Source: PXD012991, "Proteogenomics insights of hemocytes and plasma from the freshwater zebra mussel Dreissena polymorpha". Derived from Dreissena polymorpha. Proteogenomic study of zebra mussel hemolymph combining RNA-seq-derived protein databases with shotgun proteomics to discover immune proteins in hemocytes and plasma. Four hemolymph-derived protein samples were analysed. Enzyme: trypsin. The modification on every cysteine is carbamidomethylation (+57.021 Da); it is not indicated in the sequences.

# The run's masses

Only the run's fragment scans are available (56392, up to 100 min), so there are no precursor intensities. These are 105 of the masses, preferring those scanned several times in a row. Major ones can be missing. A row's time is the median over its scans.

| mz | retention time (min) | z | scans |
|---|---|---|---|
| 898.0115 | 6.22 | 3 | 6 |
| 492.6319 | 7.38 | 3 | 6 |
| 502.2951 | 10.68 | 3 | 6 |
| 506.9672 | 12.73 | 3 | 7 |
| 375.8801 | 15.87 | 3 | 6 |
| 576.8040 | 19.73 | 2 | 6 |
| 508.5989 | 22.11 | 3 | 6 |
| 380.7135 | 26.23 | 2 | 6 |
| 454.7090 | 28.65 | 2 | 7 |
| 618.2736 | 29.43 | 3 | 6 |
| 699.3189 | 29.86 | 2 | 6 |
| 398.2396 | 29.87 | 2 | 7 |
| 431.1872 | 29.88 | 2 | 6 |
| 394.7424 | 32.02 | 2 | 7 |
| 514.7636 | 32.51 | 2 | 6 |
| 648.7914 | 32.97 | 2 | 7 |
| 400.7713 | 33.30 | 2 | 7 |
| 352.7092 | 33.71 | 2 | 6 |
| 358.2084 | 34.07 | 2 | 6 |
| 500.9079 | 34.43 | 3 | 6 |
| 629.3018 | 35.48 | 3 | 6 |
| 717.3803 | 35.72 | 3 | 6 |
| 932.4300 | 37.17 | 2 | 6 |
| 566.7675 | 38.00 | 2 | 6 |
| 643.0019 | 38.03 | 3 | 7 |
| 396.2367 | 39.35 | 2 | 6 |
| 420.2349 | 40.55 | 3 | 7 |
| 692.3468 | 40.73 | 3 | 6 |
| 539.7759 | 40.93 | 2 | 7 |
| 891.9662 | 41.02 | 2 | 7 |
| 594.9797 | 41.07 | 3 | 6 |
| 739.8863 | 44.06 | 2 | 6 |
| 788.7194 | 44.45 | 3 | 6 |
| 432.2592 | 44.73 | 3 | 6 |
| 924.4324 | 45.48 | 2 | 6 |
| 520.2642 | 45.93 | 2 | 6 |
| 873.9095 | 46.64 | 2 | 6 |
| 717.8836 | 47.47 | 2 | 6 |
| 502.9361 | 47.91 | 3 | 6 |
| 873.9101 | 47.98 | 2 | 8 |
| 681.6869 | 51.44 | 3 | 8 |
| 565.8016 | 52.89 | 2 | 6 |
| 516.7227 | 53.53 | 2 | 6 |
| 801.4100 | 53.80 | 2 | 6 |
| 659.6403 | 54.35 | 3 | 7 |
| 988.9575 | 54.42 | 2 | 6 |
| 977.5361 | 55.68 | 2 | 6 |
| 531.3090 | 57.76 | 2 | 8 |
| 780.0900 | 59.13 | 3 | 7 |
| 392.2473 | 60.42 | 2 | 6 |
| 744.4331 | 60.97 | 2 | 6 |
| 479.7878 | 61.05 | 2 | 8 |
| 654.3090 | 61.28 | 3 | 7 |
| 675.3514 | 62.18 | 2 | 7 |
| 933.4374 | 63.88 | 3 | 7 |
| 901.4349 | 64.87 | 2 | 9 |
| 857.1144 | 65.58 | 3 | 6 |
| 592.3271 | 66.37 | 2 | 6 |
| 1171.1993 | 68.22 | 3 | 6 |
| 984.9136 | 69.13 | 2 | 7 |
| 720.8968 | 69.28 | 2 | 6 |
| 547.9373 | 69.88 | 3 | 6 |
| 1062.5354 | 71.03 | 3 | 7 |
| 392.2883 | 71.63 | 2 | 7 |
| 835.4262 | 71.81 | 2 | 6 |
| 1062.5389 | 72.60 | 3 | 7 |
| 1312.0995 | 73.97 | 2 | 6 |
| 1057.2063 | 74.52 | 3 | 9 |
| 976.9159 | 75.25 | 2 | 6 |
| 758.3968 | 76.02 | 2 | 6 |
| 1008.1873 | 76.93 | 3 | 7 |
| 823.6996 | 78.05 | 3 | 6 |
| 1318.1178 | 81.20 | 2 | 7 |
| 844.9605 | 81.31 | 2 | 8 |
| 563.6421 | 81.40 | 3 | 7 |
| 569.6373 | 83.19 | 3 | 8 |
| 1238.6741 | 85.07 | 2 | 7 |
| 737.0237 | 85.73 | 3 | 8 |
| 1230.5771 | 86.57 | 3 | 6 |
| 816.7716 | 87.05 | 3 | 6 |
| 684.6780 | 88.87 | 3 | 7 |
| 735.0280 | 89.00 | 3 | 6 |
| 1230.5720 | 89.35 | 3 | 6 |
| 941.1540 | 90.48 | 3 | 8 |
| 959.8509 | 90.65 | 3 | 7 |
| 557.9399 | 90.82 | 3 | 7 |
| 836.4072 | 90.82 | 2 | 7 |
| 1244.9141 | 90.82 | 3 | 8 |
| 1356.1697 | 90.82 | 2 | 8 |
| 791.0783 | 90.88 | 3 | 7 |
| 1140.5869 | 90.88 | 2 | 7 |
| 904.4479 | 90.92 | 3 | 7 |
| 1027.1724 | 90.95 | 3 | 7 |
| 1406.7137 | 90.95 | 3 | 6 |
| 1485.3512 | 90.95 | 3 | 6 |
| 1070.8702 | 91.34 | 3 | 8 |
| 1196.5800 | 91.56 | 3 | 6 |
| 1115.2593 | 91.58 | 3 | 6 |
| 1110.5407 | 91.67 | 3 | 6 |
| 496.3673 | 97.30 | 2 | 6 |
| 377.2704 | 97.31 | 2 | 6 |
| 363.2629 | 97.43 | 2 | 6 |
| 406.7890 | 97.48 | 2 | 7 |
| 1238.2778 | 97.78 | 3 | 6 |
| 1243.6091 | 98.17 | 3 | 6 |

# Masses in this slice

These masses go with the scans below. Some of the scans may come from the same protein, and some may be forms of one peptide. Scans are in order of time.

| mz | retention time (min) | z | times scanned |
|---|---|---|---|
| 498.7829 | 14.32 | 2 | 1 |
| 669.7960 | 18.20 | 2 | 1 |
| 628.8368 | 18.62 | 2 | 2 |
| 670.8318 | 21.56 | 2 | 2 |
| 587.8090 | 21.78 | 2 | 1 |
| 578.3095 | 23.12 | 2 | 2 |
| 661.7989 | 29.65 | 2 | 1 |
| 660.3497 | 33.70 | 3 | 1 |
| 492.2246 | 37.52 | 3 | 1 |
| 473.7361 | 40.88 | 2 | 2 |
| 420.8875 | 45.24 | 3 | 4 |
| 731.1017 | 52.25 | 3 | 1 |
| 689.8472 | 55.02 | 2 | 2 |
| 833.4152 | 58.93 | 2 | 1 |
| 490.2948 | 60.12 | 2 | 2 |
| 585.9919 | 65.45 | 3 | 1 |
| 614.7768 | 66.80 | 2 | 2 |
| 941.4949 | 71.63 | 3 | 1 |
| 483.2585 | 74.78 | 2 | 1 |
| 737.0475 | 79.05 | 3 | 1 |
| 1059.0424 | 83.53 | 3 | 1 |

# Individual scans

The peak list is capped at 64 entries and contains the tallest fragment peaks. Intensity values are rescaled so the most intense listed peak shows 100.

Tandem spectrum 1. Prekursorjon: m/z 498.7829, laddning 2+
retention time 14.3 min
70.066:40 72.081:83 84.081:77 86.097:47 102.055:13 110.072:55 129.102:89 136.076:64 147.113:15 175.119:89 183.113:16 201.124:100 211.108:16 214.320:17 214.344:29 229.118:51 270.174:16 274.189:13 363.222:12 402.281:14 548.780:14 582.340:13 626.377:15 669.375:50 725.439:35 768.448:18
Ion assignments:
175.12,y1
274.19,y2
582.34,y4
669.38,y5
768.45,y6
229.12,b2
211.11,b2-H2O
102.06,a1
201.12,a2
72.08,immonium V
110.07,immonium H
Assignment: EVVSHK[Carbamyl]VR
How sure: doubtful, 30%
Not ruled out: none close
Source protein: Prohibitin (DPMN_007351, A0A9D4RVY5), if the peptide is right

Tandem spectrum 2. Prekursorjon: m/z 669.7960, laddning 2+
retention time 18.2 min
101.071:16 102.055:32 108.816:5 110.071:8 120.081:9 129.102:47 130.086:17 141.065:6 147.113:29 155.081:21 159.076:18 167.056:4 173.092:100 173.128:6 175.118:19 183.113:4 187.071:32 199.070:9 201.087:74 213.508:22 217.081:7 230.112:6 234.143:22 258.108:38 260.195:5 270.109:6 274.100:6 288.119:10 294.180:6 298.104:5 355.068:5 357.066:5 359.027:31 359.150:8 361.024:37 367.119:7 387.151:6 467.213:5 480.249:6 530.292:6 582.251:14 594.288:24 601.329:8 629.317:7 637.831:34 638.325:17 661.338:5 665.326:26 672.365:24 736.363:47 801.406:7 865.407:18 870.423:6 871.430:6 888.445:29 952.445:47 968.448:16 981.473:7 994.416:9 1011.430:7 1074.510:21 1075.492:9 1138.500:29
Ion assignments:
147.11,y1
234.14,y2
480.25,y4
594.29,y5
665.33,y6
736.36,y7
865.41,y8
952.45,y9
1138.50,y11
201.09,b2
258.11,b3
387.15,b4
129.10,y1-H2O
130.09,y1-NH3
530.29,y5-CH4SO
601.33,y6-CH4SO
672.37,y7-CH4SO
801.41,y8-CH4SO
888.45,y9-CH4SO
1074.51,y11-CH4SO
173.09,a2
230.11,a3
159.08,int EG-CO
187.07,int EG
199.07,int ES-H2O
217.08,int ES
270.11,int SEA-H2O
288.12,int SEA
102.06,immonium E
Assignment: AEGESEAANM[Oxidation]VSK
How sure: confident, 99%
Not ruled out: none close
Source protein: Prohibitin (DPMN_007351, A0A9D4RVY5)

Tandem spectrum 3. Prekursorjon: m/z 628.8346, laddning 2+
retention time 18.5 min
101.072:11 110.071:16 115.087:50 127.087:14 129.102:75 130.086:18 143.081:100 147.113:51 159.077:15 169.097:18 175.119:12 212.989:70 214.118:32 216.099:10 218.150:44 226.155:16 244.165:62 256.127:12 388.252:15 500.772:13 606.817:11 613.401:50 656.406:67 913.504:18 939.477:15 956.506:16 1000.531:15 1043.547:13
Ion assignments:
147.11,y1
218.15,y2
388.25,y4
656.41,y6
1043.55,y10
143.08,b2
214.12,b3
129.10,y1-H2O
130.09,y1-NH3
115.09,a2
159.08,int AS
216.10,int ASG
101.07,immonium Q
Assignment: AAASGDQPK[Carbamyl]AVAK
How sure: fairly confident, 85%
Not ruled out: none close
Source protein: Large ribosomal subunit protein uL23 N-terminal domain-containing protein (DPMN_178957, A0A9D4EG16)

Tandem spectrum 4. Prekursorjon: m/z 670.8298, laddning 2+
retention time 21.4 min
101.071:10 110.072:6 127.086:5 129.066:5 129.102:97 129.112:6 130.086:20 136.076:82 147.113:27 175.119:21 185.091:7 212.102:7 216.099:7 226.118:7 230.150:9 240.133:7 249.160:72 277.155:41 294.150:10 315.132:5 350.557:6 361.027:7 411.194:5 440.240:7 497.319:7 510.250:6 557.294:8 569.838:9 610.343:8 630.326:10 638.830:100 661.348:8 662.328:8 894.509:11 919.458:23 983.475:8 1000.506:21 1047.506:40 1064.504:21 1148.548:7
Ion assignments:
147.11,y1
294.15,y2
1064.50,y8
277.16,b2
919.46,b7
1047.51,b8
129.10,y1-H2O
130.09,y1-NH3
230.15,y2-CH4SO
1000.51,y8-CH4SO
249.16,a2
638.83,prec-CH4SO(2+)
101.07,immonium Q
129.11,immonium R
136.08,immonium Y
Assignment: YLVEREEQM[Oxidation]K
How sure: fairly confident, 90%
Not ruled out: none close
Source protein: Prohibitin (DPMN_007351, A0A9D4RVY5)

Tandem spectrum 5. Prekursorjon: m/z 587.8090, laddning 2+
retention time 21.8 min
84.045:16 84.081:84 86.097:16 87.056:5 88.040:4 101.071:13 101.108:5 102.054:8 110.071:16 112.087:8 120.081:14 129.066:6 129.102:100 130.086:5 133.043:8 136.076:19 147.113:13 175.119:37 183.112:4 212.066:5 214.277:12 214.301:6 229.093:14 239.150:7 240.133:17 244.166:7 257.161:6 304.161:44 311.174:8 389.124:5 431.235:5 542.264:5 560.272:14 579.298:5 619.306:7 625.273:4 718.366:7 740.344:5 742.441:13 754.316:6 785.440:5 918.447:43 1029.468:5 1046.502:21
Ion assignments:
175.12,y1
304.16,y2
619.31,y5
718.37,y6
918.45,y8
1046.50,y9
257.16,b2
1029.47,y9-NH3
239.15,b2-H2O
240.13,b2-NH3
311.17,b3-NH3
101.11,a1
579.30,prec-NH3(2+)
84.05,immonium E-H2O
84.08,immonium K-NH3
86.10,immonium L/I
88.04,immonium D
101.07,immonium Q
102.05,immonium E
112.09,immonium R-NH3
Assignment: KQAEVSLDER
How sure: confident, 99%
Not ruled out: none close
Source protein: Sulfatase-modifying factor enzyme-like domain-containing protein (DPMN_121996, A0A9D4JQ40)

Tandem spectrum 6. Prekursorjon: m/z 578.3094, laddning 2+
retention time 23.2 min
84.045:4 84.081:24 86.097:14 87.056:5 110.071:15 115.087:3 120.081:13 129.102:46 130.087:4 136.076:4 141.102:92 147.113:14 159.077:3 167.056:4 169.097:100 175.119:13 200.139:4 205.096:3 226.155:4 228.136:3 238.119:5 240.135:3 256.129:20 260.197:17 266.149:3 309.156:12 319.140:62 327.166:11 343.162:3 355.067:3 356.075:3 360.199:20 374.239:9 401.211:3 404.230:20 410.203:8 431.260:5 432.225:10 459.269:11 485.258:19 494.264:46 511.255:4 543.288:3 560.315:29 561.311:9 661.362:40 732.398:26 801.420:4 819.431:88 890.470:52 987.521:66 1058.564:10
Ion assignments:
175.12,y1
360.20,y4
459.27,y5
560.32,y6
661.36,y7
732.40,y8
819.43,y9
890.47,y10
987.52,y11
494.26,y11(2+)
1058.56,y12
169.10,b2
266.15,b3
543.29,y6-NH3
801.42,y9-H2O
401.21,y9-H2O(2+)
485.26,y11-H2O(2+)
141.10,a2
159.08,int AS
228.14,int VGA
238.12,int PAS-H2O
240.14,int APA
256.13,int PAS
327.17,int APAS
Assignment: PAPASATTVGAGR
How sure: confident, 99%
Not ruled out: none close
Source protein: Protein transport protein Sec61 subunit beta (DPMN_067779, A0A9D4BLM1)

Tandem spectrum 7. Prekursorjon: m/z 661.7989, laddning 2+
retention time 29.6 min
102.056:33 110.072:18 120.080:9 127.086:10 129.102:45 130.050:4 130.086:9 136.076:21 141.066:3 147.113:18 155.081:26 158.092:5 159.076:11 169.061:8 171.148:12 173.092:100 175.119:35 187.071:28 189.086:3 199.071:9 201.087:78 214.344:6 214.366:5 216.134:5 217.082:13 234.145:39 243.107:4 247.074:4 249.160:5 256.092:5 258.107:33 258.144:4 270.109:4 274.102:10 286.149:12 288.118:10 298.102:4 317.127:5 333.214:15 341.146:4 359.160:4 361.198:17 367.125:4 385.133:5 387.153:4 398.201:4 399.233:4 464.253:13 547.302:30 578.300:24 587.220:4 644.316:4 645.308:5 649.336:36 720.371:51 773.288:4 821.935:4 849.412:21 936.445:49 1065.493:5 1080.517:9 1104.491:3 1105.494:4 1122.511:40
Against scan 2, the neutral mass is about 15.99 Da lighter. Shared peaks include scan 2's b2, b3, b4, y1 and y2. Shifted by that mass: scan 2's y4 to 464.25, y5 to 578.30, y6 to 649.34, y7 to 720.37, y8 to 849.41.
Ion assignments:
147.11,y1
234.15,y2
333.21,y3
464.25,y4
578.30,y5
649.34,y6
720.37,y7
849.41,y8
936.45,y9
1065.49,y10
1122.51,y11
201.09,b2
258.11,b3
387.15,b4
129.10,y1-H2O
130.09,y1-NH3
216.13,y2-H2O
1104.49,y11-H2O
1105.49,y11-NH3
173.09,a2
159.08,int EG-CO
169.06,int EG-H2O
187.07,int EG
189.09,int ES-CO
199.07,int ES-H2O
217.08,int ES
256.09,int GES-H2O
270.11,int SEA-H2O
274.10,int GES
288.12,int SEA
317.13,int ANM
102.06,immonium E
Assignment: AEGESEAANMVSK
How sure: confident, 99%
Not ruled out: none close
Source protein: Prohibitin (DPMN_007351, A0A9D4RVY5)

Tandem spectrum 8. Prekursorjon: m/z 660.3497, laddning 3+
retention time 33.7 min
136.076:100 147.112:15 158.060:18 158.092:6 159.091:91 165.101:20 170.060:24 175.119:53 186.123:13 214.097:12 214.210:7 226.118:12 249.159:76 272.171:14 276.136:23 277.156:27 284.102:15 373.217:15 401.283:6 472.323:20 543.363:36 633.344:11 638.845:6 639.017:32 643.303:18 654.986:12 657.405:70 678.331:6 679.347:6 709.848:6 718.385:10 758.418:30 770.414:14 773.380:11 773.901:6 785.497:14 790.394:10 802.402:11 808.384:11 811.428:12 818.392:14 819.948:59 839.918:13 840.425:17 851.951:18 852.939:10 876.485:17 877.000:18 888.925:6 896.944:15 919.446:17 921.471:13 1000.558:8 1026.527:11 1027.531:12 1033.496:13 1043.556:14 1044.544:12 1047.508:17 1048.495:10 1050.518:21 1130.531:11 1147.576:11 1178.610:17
Relative to scan 4, the neutral mass is about 638.38 Da heavier. Recurring here: that scan's b2, b7 and b8. Moved by the same mass: that scan's y1 to 785.50 (y7 here).
Ion assignments:
175.12,y1
401.28,y3
472.32,y4
543.36,y5
657.41,y6
785.50,y7
802.40,y13(2+)
851.95,y14(2+)
277.16,b2
790.39,b6
919.45,b7
1047.51,b8
158.09,y1-NH3
1043.56,y9-NH3
770.41,y13-CH4SO(2+)
819.95,y14-CH4SO(2+)
773.38,b6-NH3
709.85,b11-H2O(2+)
249.16,a2
639.02,prec-CH4SO(3+)
276.14,int M[Oxidation]K
136.08,immonium Y
Assignment: YLVEREEQM[Oxidation]KNAAIIR
How sure: confident, 99%
Not ruled out: none close
Source protein: Prohibitin (DPMN_007351, A0A9D4RVY5)

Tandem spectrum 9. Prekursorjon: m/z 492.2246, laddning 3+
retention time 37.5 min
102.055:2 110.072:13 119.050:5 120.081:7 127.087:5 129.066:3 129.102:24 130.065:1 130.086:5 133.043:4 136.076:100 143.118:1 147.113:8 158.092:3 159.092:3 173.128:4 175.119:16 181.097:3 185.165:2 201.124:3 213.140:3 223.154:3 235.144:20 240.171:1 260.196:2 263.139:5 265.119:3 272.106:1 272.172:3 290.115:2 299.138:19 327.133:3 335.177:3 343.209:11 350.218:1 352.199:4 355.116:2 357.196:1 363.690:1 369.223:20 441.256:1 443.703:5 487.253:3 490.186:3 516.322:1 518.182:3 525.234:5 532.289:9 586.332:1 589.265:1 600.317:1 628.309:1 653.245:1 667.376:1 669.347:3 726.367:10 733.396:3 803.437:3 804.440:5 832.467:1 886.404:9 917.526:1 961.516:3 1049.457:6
Ion assignments:
175.12,y1
272.17,y2
369.22,y3
532.29,y4
669.35,y5
335.18,y5(2+)
726.37,y6
363.69,y6(2+)
886.40,y7
443.70,y7(2+)
1049.46,y8
525.23,y8(2+)
327.13,b2
589.27,b4
158.09,y1-NH3
352.20,y3-NH3
299.14,a2
235.14,int YV-CO
263.14,int YV
355.12,int CGH
518.18,int YCGH
110.07,immonium H
133.04,immonium C(cam)
136.08,immonium Y
Assignment: YYVYCGHYPPR
How sure: confident, 99%
Not ruled out: none close
Source protein: Fibrinogen C-terminal domain-containing protein (DPMN_129873, A0A9D4H9W5)

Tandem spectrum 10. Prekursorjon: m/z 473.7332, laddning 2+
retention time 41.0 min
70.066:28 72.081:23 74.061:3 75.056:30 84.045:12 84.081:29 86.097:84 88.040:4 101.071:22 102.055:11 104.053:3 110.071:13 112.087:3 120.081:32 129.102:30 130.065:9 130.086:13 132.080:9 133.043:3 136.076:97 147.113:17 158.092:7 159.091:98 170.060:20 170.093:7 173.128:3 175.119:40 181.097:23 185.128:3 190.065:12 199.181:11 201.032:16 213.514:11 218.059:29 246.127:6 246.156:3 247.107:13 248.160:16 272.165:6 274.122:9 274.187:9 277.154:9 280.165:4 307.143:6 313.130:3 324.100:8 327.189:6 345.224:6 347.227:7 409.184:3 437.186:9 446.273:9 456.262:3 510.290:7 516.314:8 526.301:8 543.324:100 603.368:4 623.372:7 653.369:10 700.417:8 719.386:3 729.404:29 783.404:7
Ion assignments:
175.12,y1
246.16,y2
345.22,y3
446.27,y4
543.32,y5
272.17,y5(2+)
729.40,y6
218.06,b2
158.09,y1-NH3
526.30,y5-NH3
190.07,a2
70.07,immonium P
72.08,immonium V
74.06,immonium T
112.09,immonium R-NH3
133.04,immonium C(cam)
159.09,immonium W
Assignment: GCWPTVAR
How sure: confident, 99%
Not ruled out: none close
Source protein: Mitochondrial 2-oxoglutarate/malate carrier protein (DPMN_124131, A0A9D4GS61)
Likely also present: YCIYVTK [z=2] - y1 147.11, y2 248.16, b2 324.10, y3 347.23, b3 437.19, y4 510.29, y5 623.37, y6 783.40

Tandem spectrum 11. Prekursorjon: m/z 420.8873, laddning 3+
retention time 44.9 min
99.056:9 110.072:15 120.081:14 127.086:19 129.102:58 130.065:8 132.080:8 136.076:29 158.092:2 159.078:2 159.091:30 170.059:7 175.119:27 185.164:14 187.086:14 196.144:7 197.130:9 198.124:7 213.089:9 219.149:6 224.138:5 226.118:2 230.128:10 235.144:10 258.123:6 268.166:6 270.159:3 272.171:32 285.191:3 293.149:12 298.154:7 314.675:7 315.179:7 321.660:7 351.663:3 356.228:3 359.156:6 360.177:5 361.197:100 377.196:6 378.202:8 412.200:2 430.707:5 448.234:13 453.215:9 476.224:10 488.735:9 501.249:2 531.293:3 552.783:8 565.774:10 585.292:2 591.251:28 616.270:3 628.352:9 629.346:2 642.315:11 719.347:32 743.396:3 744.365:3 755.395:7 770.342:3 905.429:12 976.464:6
Ion assignments: nothing assigned
Assignment: unassigned
Several fragments fit a peptide of similar m/z: QLYVLGHAAMR [z=3] - y1 175.12, y3 377.20, y4 448.23, y5 585.29, y6 642.32, y7 755.40

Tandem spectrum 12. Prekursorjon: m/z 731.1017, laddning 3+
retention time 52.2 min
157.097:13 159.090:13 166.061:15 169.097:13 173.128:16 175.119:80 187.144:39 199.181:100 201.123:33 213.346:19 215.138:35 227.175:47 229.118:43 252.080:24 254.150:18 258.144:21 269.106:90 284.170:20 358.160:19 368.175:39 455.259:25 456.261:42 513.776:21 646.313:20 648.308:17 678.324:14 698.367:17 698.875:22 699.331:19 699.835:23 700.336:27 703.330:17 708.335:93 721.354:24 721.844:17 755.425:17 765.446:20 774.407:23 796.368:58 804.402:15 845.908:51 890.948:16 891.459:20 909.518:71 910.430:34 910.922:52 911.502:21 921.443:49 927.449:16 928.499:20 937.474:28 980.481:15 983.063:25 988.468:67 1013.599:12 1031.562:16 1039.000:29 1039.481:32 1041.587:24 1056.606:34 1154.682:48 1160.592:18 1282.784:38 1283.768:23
Ion assignments:
284.17,y2
909.52,y9
455.26,y9(2+)
983.06,y18(2+)
227.18,b2
928.50,b8
1041.59,b9
1154.68,b10
1282.78,b11
199.18,a2
1013.60,a9
258.14,int ASV
Assignment: ILSTIDRELLKPSASVALHK
How sure: fairly confident, 90%
Not ruled out: none close
Source protein: 26S proteasome regulatory subunit 6B (DPMN_095798, A0A9D4R342)

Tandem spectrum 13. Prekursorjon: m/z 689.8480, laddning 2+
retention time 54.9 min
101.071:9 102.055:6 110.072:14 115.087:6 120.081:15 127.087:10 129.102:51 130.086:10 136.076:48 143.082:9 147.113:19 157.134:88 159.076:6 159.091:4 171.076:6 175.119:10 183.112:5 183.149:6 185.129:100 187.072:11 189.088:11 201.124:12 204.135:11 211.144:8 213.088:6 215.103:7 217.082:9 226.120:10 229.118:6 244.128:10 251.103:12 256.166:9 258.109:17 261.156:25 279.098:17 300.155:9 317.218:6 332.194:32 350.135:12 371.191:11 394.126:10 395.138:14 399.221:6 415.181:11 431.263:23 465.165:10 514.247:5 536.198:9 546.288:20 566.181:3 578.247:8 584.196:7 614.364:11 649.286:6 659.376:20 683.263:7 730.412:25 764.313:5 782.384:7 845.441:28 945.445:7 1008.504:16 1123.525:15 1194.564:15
Ion assignments:
147.11,y1
261.16,y2
332.19,y3
431.26,y4
546.29,y5
659.38,y6
730.41,y7
845.44,y8
1008.50,y9
1123.53,y10
1194.56,y11
185.13,b2
256.17,b3
371.19,b4
649.29,b6
129.10,y1-H2O
130.09,y1-NH3
244.13,y2-NH3
157.13,a2
115.09,int AA-CO
143.08,int AA
159.08,int AD-CO
187.07,int AD
201.12,int LD-CO
215.10,int DV
229.12,int LD
251.10,int DY-CO
258.11,int AAD
279.10,int DY
300.16,int DAL
350.14,int ADY
394.13,int DYD
415.18,int DALD
465.17,int ADYD
136.08,immonium Y
Assignment: LAADYDALDVANK
How sure: confident, 99%
Not ruled out: none close
Source protein: Large ribosomal subunit protein uL23 N-terminal domain-containing protein (DPMN_178957, A0A9D4EG16)

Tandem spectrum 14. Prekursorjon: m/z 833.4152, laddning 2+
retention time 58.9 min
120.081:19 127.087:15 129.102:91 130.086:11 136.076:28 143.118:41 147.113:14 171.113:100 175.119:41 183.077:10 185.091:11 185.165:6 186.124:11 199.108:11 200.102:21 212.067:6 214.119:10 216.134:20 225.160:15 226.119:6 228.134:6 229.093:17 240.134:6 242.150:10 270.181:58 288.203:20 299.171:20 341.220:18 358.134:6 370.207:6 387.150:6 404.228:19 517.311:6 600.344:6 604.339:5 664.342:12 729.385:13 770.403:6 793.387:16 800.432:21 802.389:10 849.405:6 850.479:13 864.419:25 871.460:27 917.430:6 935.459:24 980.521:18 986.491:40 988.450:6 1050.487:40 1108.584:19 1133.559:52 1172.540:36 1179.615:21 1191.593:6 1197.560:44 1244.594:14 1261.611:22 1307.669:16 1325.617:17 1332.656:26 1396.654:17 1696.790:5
Ion assignments:
175.12,y1
404.23,y3
517.31,y4
664.34,y5
793.39,y6
864.42,y7
935.46,y8
1050.49,y9
1197.56,y10
1325.62,y11
1396.65,y12
171.11,b2
270.18,b3
341.22,b4
600.34,y5-CH4SO
729.39,y6-CH4SO
871.46,y8-CH4SO
986.49,y9-CH4SO
1133.56,y10-CH4SO
1261.61,y11-CH4SO
1332.66,y12-CH4SO
1244.59,b12-H2O
143.12,a2
200.10,int AQ
299.17,int VAQ
387.15,int DAAE
120.08,immonium F
Assignment: AVVAQFDAAEM[Oxidation]ITQR
How sure: confident, 99%
Not ruled out: none close
Source protein: Prohibitin (DPMN_007351, A0A9D4RVY5)

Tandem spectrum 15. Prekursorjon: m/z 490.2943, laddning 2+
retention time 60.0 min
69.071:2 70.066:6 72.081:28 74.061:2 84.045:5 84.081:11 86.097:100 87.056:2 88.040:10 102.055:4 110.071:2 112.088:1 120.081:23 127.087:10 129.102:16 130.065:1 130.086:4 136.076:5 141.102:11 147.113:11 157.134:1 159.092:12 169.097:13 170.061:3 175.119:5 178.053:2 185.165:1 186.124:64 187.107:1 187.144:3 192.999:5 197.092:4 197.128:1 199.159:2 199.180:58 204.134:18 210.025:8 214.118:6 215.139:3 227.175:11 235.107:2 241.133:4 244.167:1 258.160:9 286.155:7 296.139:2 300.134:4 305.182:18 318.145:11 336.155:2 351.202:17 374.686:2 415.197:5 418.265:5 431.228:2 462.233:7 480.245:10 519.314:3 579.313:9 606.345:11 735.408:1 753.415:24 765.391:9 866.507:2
Ion assignments:
147.11,y1
204.13,y2
305.18,y3
418.27,y4
519.31,y5
606.35,y6
753.42,y7
227.18,b2
129.10,y1-H2O
130.09,y1-NH3
186.12,y2-H2O
187.11,y2-NH3
735.41,y7-H2O
199.18,a2
187.14,int TI-CO
197.13,int TI-H2O
215.14,int TI
235.11,int FS
318.15,int FST-H2O
336.16,int FST
74.06,immonium T
84.08,immonium K-NH3
86.10,immonium L/I
120.08,immonium F
Assignment: LIFSTITGK
How sure: confident, 99%
Not ruled out: none close
Source protein: 26S proteasome regulatory subunit 6B (DPMN_095798, A0A9D4R342)
Likely also present: NVWVEFGK [z=2] - b2 214.12, y3 351.20, y4 480.25, y5 579.31, y6 765.39

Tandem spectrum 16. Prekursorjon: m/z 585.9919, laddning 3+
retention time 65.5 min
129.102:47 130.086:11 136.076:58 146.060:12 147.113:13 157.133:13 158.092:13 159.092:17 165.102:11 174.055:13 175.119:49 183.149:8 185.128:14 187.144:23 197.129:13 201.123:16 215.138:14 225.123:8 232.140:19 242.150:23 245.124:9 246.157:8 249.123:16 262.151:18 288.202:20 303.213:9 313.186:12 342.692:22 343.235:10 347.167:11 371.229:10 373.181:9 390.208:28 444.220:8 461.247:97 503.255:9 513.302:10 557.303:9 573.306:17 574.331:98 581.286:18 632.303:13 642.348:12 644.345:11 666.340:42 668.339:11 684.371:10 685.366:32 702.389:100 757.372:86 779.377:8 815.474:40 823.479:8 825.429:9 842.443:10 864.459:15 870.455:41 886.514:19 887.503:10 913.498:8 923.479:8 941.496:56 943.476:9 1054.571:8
Ion assignments:
175.12,y1
262.15,y2
390.21,y3
461.25,y4
574.33,y5
702.39,y6
815.47,y7
886.51,y8
371.23,b3
513.30,b5
642.35,b6
757.37,b7
870.46,b8
941.50,b9
1054.57,b10
158.09,y1-NH3
245.12,y2-NH3
373.18,y3-NH3
444.22,y4-NH3
557.30,y5-NH3
685.37,y6-NH3
342.69,y6-H2O(2+)
923.48,b9-H2O
343.24,a3
913.50,a9
157.13,int IA-CO
185.13,int IA
242.15,int LQ
313.19,int ALQ
Assignment: KIEAAEDIALQLAQSR
How sure: confident, 99%
Not ruled out: none close
Source protein: Prohibitin (DPMN_007351, A0A9D4RVY5)

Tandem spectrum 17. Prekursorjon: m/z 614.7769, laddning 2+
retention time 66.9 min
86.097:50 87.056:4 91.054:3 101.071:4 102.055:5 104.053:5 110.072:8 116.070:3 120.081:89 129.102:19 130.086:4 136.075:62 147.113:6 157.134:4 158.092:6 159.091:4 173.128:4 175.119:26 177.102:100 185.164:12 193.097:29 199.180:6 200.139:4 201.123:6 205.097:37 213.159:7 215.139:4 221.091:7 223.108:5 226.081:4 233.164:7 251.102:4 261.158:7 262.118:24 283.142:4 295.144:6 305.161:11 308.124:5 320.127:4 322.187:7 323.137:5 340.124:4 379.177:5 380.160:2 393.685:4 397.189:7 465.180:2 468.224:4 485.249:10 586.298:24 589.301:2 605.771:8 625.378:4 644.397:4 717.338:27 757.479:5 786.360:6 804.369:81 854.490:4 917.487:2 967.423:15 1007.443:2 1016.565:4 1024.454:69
Ion assignments:
175.12,y1
322.19,y2
485.25,y3
586.30,y4
717.34,y5
804.37,y6
1024.45,y8
205.10,b2
262.12,b3
158.09,y1-NH3
305.16,y2-NH3
468.22,y3-NH3
786.36,y6-H2O
393.69,y6-H2O(2+)
177.10,a2
605.77,prec-H2O(2+)
193.10,int GY-CO
221.09,int GY
223.11,int YS-CO
251.10,int YS
308.12,int GYS
320.13,int SMT
104.05,immonium M
120.08,immonium F
136.08,immonium Y
Assignment: GFGYSMTYFR
How sure: confident, 99%
Not ruled out: none close
Source protein: Fibrinogen C-terminal domain-containing protein (DPMN_129873, A0A9D4H9W5)

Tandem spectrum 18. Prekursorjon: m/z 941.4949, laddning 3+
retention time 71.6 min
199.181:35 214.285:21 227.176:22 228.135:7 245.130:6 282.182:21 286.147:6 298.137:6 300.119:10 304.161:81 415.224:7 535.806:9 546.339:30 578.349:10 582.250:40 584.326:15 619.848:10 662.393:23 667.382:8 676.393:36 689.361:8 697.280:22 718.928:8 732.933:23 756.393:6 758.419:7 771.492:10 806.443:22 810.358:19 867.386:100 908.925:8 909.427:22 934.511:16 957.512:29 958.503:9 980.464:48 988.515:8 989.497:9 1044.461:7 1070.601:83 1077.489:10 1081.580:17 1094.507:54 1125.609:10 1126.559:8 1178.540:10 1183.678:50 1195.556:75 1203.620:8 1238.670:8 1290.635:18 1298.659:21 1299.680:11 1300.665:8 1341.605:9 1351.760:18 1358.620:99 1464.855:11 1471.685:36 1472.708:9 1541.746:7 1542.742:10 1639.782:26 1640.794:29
Ion assignments:
304.16,y2
582.25,y4
697.28,y5
810.36,y6
867.39,y7
980.46,y8
1094.51,y9
1195.56,y10
1358.62,y11
1471.69,y12
1542.74,y13
1639.78,y14
1298.66,y22(2+)
227.18,b2
546.34,b4
771.49,b6
1070.60,b9
535.81,b9(2+)
1183.68,b10
1351.76,b12
676.39,b12(2+)
1464.86,b13
732.93,b13(2+)
286.15,y2-H2O
1077.49,y9-NH3
1178.54,y10-NH3
1341.61,y11-NH3
667.38,b12-H2O(2+)
199.18,a2
228.14,int NL
282.18,int LPA
300.12,int PSD
1640.79,y14 13C
Assignment: ILYRPKPSDLPAIYTNLGIDYDER
How sure: confident, 99%
Not ruled out: none close
Source protein: Prohibitin (DPMN_007351, A0A9D4RVY5)

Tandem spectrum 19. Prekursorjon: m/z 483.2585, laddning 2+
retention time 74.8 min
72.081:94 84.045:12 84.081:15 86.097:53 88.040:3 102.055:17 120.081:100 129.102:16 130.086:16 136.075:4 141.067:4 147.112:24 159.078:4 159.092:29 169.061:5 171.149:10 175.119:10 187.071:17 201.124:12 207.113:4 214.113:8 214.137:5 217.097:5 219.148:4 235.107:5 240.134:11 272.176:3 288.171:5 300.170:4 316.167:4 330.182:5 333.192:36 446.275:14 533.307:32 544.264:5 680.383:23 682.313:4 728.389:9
Ion assignments:
147.11,y1
333.19,y2
446.28,y3
533.31,y4
187.07,b2
129.10,y1-H2O
130.09,y1-NH3
316.17,y2-NH3
169.06,b2-H2O
102.06,a1
159.08,a2
201.12,int SL
207.11,int FS-CO
217.10,int FS-H2O
235.11,int FS
272.18,int LW-CO
300.17,int LW
72.08,immonium V
84.05,immonium E-H2O
84.08,immonium K-NH3
86.10,immonium L/I
120.08,immonium F
159.09,immonium W
Assignment: EGVFSLWK
How sure: confident, 99%
Not ruled out: none close
Source protein: Mitochondrial 2-oxoglutarate/malate carrier protein (DPMN_124131, A0A9D4GS61)

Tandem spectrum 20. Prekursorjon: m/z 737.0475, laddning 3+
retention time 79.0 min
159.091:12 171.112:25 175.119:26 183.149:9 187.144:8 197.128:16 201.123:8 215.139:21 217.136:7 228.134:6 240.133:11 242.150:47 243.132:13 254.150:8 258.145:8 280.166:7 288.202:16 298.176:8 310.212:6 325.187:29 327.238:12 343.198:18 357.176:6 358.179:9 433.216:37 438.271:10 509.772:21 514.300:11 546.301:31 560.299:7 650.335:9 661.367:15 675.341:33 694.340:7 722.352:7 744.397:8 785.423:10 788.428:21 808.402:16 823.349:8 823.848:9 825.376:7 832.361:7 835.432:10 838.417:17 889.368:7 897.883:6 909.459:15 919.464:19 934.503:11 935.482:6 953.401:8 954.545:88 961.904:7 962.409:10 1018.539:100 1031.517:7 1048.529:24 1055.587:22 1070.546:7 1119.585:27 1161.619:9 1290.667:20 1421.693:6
Ion assignments:
175.12,y1
433.22,y4
546.30,y5
675.34,y6
788.43,y7
919.46,y8
744.40,y13(2+)
243.13,b2
357.18,b3
722.35,b6
835.43,b7
934.50,b8
1048.53,b9
1161.62,b10
1290.67,b11
1421.69,b12
358.18,y3-H2O
1031.52,b9-NH3
215.14,a2
240.13,int LGS-H2O
258.15,int LGS
Assignment: IENIDHLVNLEMLELGSNR
How sure: confident, 99%
Not ruled out: none close
Source protein: Protein phosphatase 1 regulatory subunit 7 (DPMN_119991, A0A9D4GMN7)

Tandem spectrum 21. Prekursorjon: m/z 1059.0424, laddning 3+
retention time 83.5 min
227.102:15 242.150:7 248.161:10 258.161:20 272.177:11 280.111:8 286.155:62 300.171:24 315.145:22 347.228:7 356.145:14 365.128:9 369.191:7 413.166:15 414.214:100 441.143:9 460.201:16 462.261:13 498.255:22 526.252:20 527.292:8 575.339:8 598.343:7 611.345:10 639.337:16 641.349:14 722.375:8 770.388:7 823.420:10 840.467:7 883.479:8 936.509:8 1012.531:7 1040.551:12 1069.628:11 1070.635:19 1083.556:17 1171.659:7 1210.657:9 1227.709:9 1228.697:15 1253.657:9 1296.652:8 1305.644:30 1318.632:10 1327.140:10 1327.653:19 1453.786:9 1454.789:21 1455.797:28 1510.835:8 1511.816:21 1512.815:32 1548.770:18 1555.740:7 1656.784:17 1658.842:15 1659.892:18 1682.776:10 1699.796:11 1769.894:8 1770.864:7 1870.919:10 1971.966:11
Ion assignments: nothing assigned
Assignment: no peptide assigned
Several fragments fit a peptide of similar m/z: IWCFGPEGTGPNLLIDVTK [z=2] - y2 248.16, b2 300.17, y3 347.23, b3 460.20, y5 575.34, y10 1069.63, y14 1453.79

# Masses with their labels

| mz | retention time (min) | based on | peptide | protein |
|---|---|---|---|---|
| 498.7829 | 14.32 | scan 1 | EVVSHK[Carbamyl]VR (only a guess) | Prohibitin (A0A9D4RVY5), if the peptide is right |
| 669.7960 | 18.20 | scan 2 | AEGESEAANM[Oxidation]VSK | Prohibitin (A0A9D4RVY5) |
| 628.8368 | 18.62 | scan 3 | AAASGDQPK[Carbamyl]AVAK | Large ribosomal subunit protein uL23 N-terminal domain-containing protein (A0A9D4EG16) |
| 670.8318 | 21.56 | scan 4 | YLVEREEQM[Oxidation]K | Prohibitin (A0A9D4RVY5) |
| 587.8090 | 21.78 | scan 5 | KQAEVSLDER | Sulfatase-modifying factor enzyme-like domain-containing protein (A0A9D4JQ40) |
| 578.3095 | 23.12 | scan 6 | PAPASATTVGAGR | Protein transport protein Sec61 subunit beta (A0A9D4BLM1) |
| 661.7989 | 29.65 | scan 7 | AEGESEAANMVSK | Prohibitin (A0A9D4RVY5) |
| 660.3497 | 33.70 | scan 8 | YLVEREEQM[Oxidation]KNAAIIR | Prohibitin (A0A9D4RVY5) |
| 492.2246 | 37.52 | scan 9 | YYVYCGHYPPR | Fibrinogen C-terminal domain-containing protein (A0A9D4H9W5) |
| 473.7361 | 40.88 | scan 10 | GCWPTVAR | Mitochondrial 2-oxoglutarate/malate carrier protein (A0A9D4GS61) |
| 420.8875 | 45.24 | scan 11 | no label | - |
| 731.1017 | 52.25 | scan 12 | ILSTIDRELLKPSASVALHK | 26S proteasome regulatory subunit 6B (A0A9D4R342) |
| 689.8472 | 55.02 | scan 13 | LAADYDALDVANK | Large ribosomal subunit protein uL23 N-terminal domain-containing protein (A0A9D4EG16) |
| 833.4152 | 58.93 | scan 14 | AVVAQFDAAEM[Oxidation]ITQR | Prohibitin (A0A9D4RVY5) |
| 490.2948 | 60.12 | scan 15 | LIFSTITGK | 26S proteasome regulatory subunit 6B (A0A9D4R342) |
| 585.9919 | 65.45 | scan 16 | KIEAAEDIALQLAQSR | Prohibitin (A0A9D4RVY5) |
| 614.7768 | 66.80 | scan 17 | GFGYSMTYFR | Fibrinogen C-terminal domain-containing protein (A0A9D4H9W5) |
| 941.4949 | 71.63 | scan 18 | ILYRPKPSDLPAIYTNLGIDYDER | Prohibitin (A0A9D4RVY5) |
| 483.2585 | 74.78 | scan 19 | EGVFSLWK | Mitochondrial 2-oxoglutarate/malate carrier protein (A0A9D4GS61) |
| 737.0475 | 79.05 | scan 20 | IENIDHLVNLEMLELGSNR | Protein phosphatase 1 regulatory subunit 7 (A0A9D4GMN7) |
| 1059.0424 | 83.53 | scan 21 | no label | - |

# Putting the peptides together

- Scans 2, 4, 7, 8, 14, 16 and 18: 6 peptides of Prohibitin (DPMN_007351, A0A9D4RVY5). These scans cover residues 40-63, 75-89, 144-172 and 186-201 of its 219 residues. Scan 1 may belong here too.
- Scans 3 and 13: 2 peptides of Large ribosomal subunit protein uL23 N-terminal domain-containing protein (DPMN_178957, A0A9D4EG16). These scans cover residues 22-34 and 154-166 of its 170 residues.
- Scans 9 and 17: 2 peptides of Fibrinogen C-terminal domain-containing protein (DPMN_129873, A0A9D4H9W5). These scans cover residues 82-92 and 106-115 of its 121 residues.
- Scans 10 and 19: 2 peptides of Mitochondrial 2-oxoglutarate/malate carrier protein (DPMN_124131, A0A9D4GS61). These scans cover residues 177-184 and 267-274 of its 316 residues.
- Scans 12 and 15: 2 peptides of 26S proteasome regulatory subunit 6B (DPMN_095798, A0A9D4R342). These scans cover residues 114-133 and 342-350 of its 417 residues.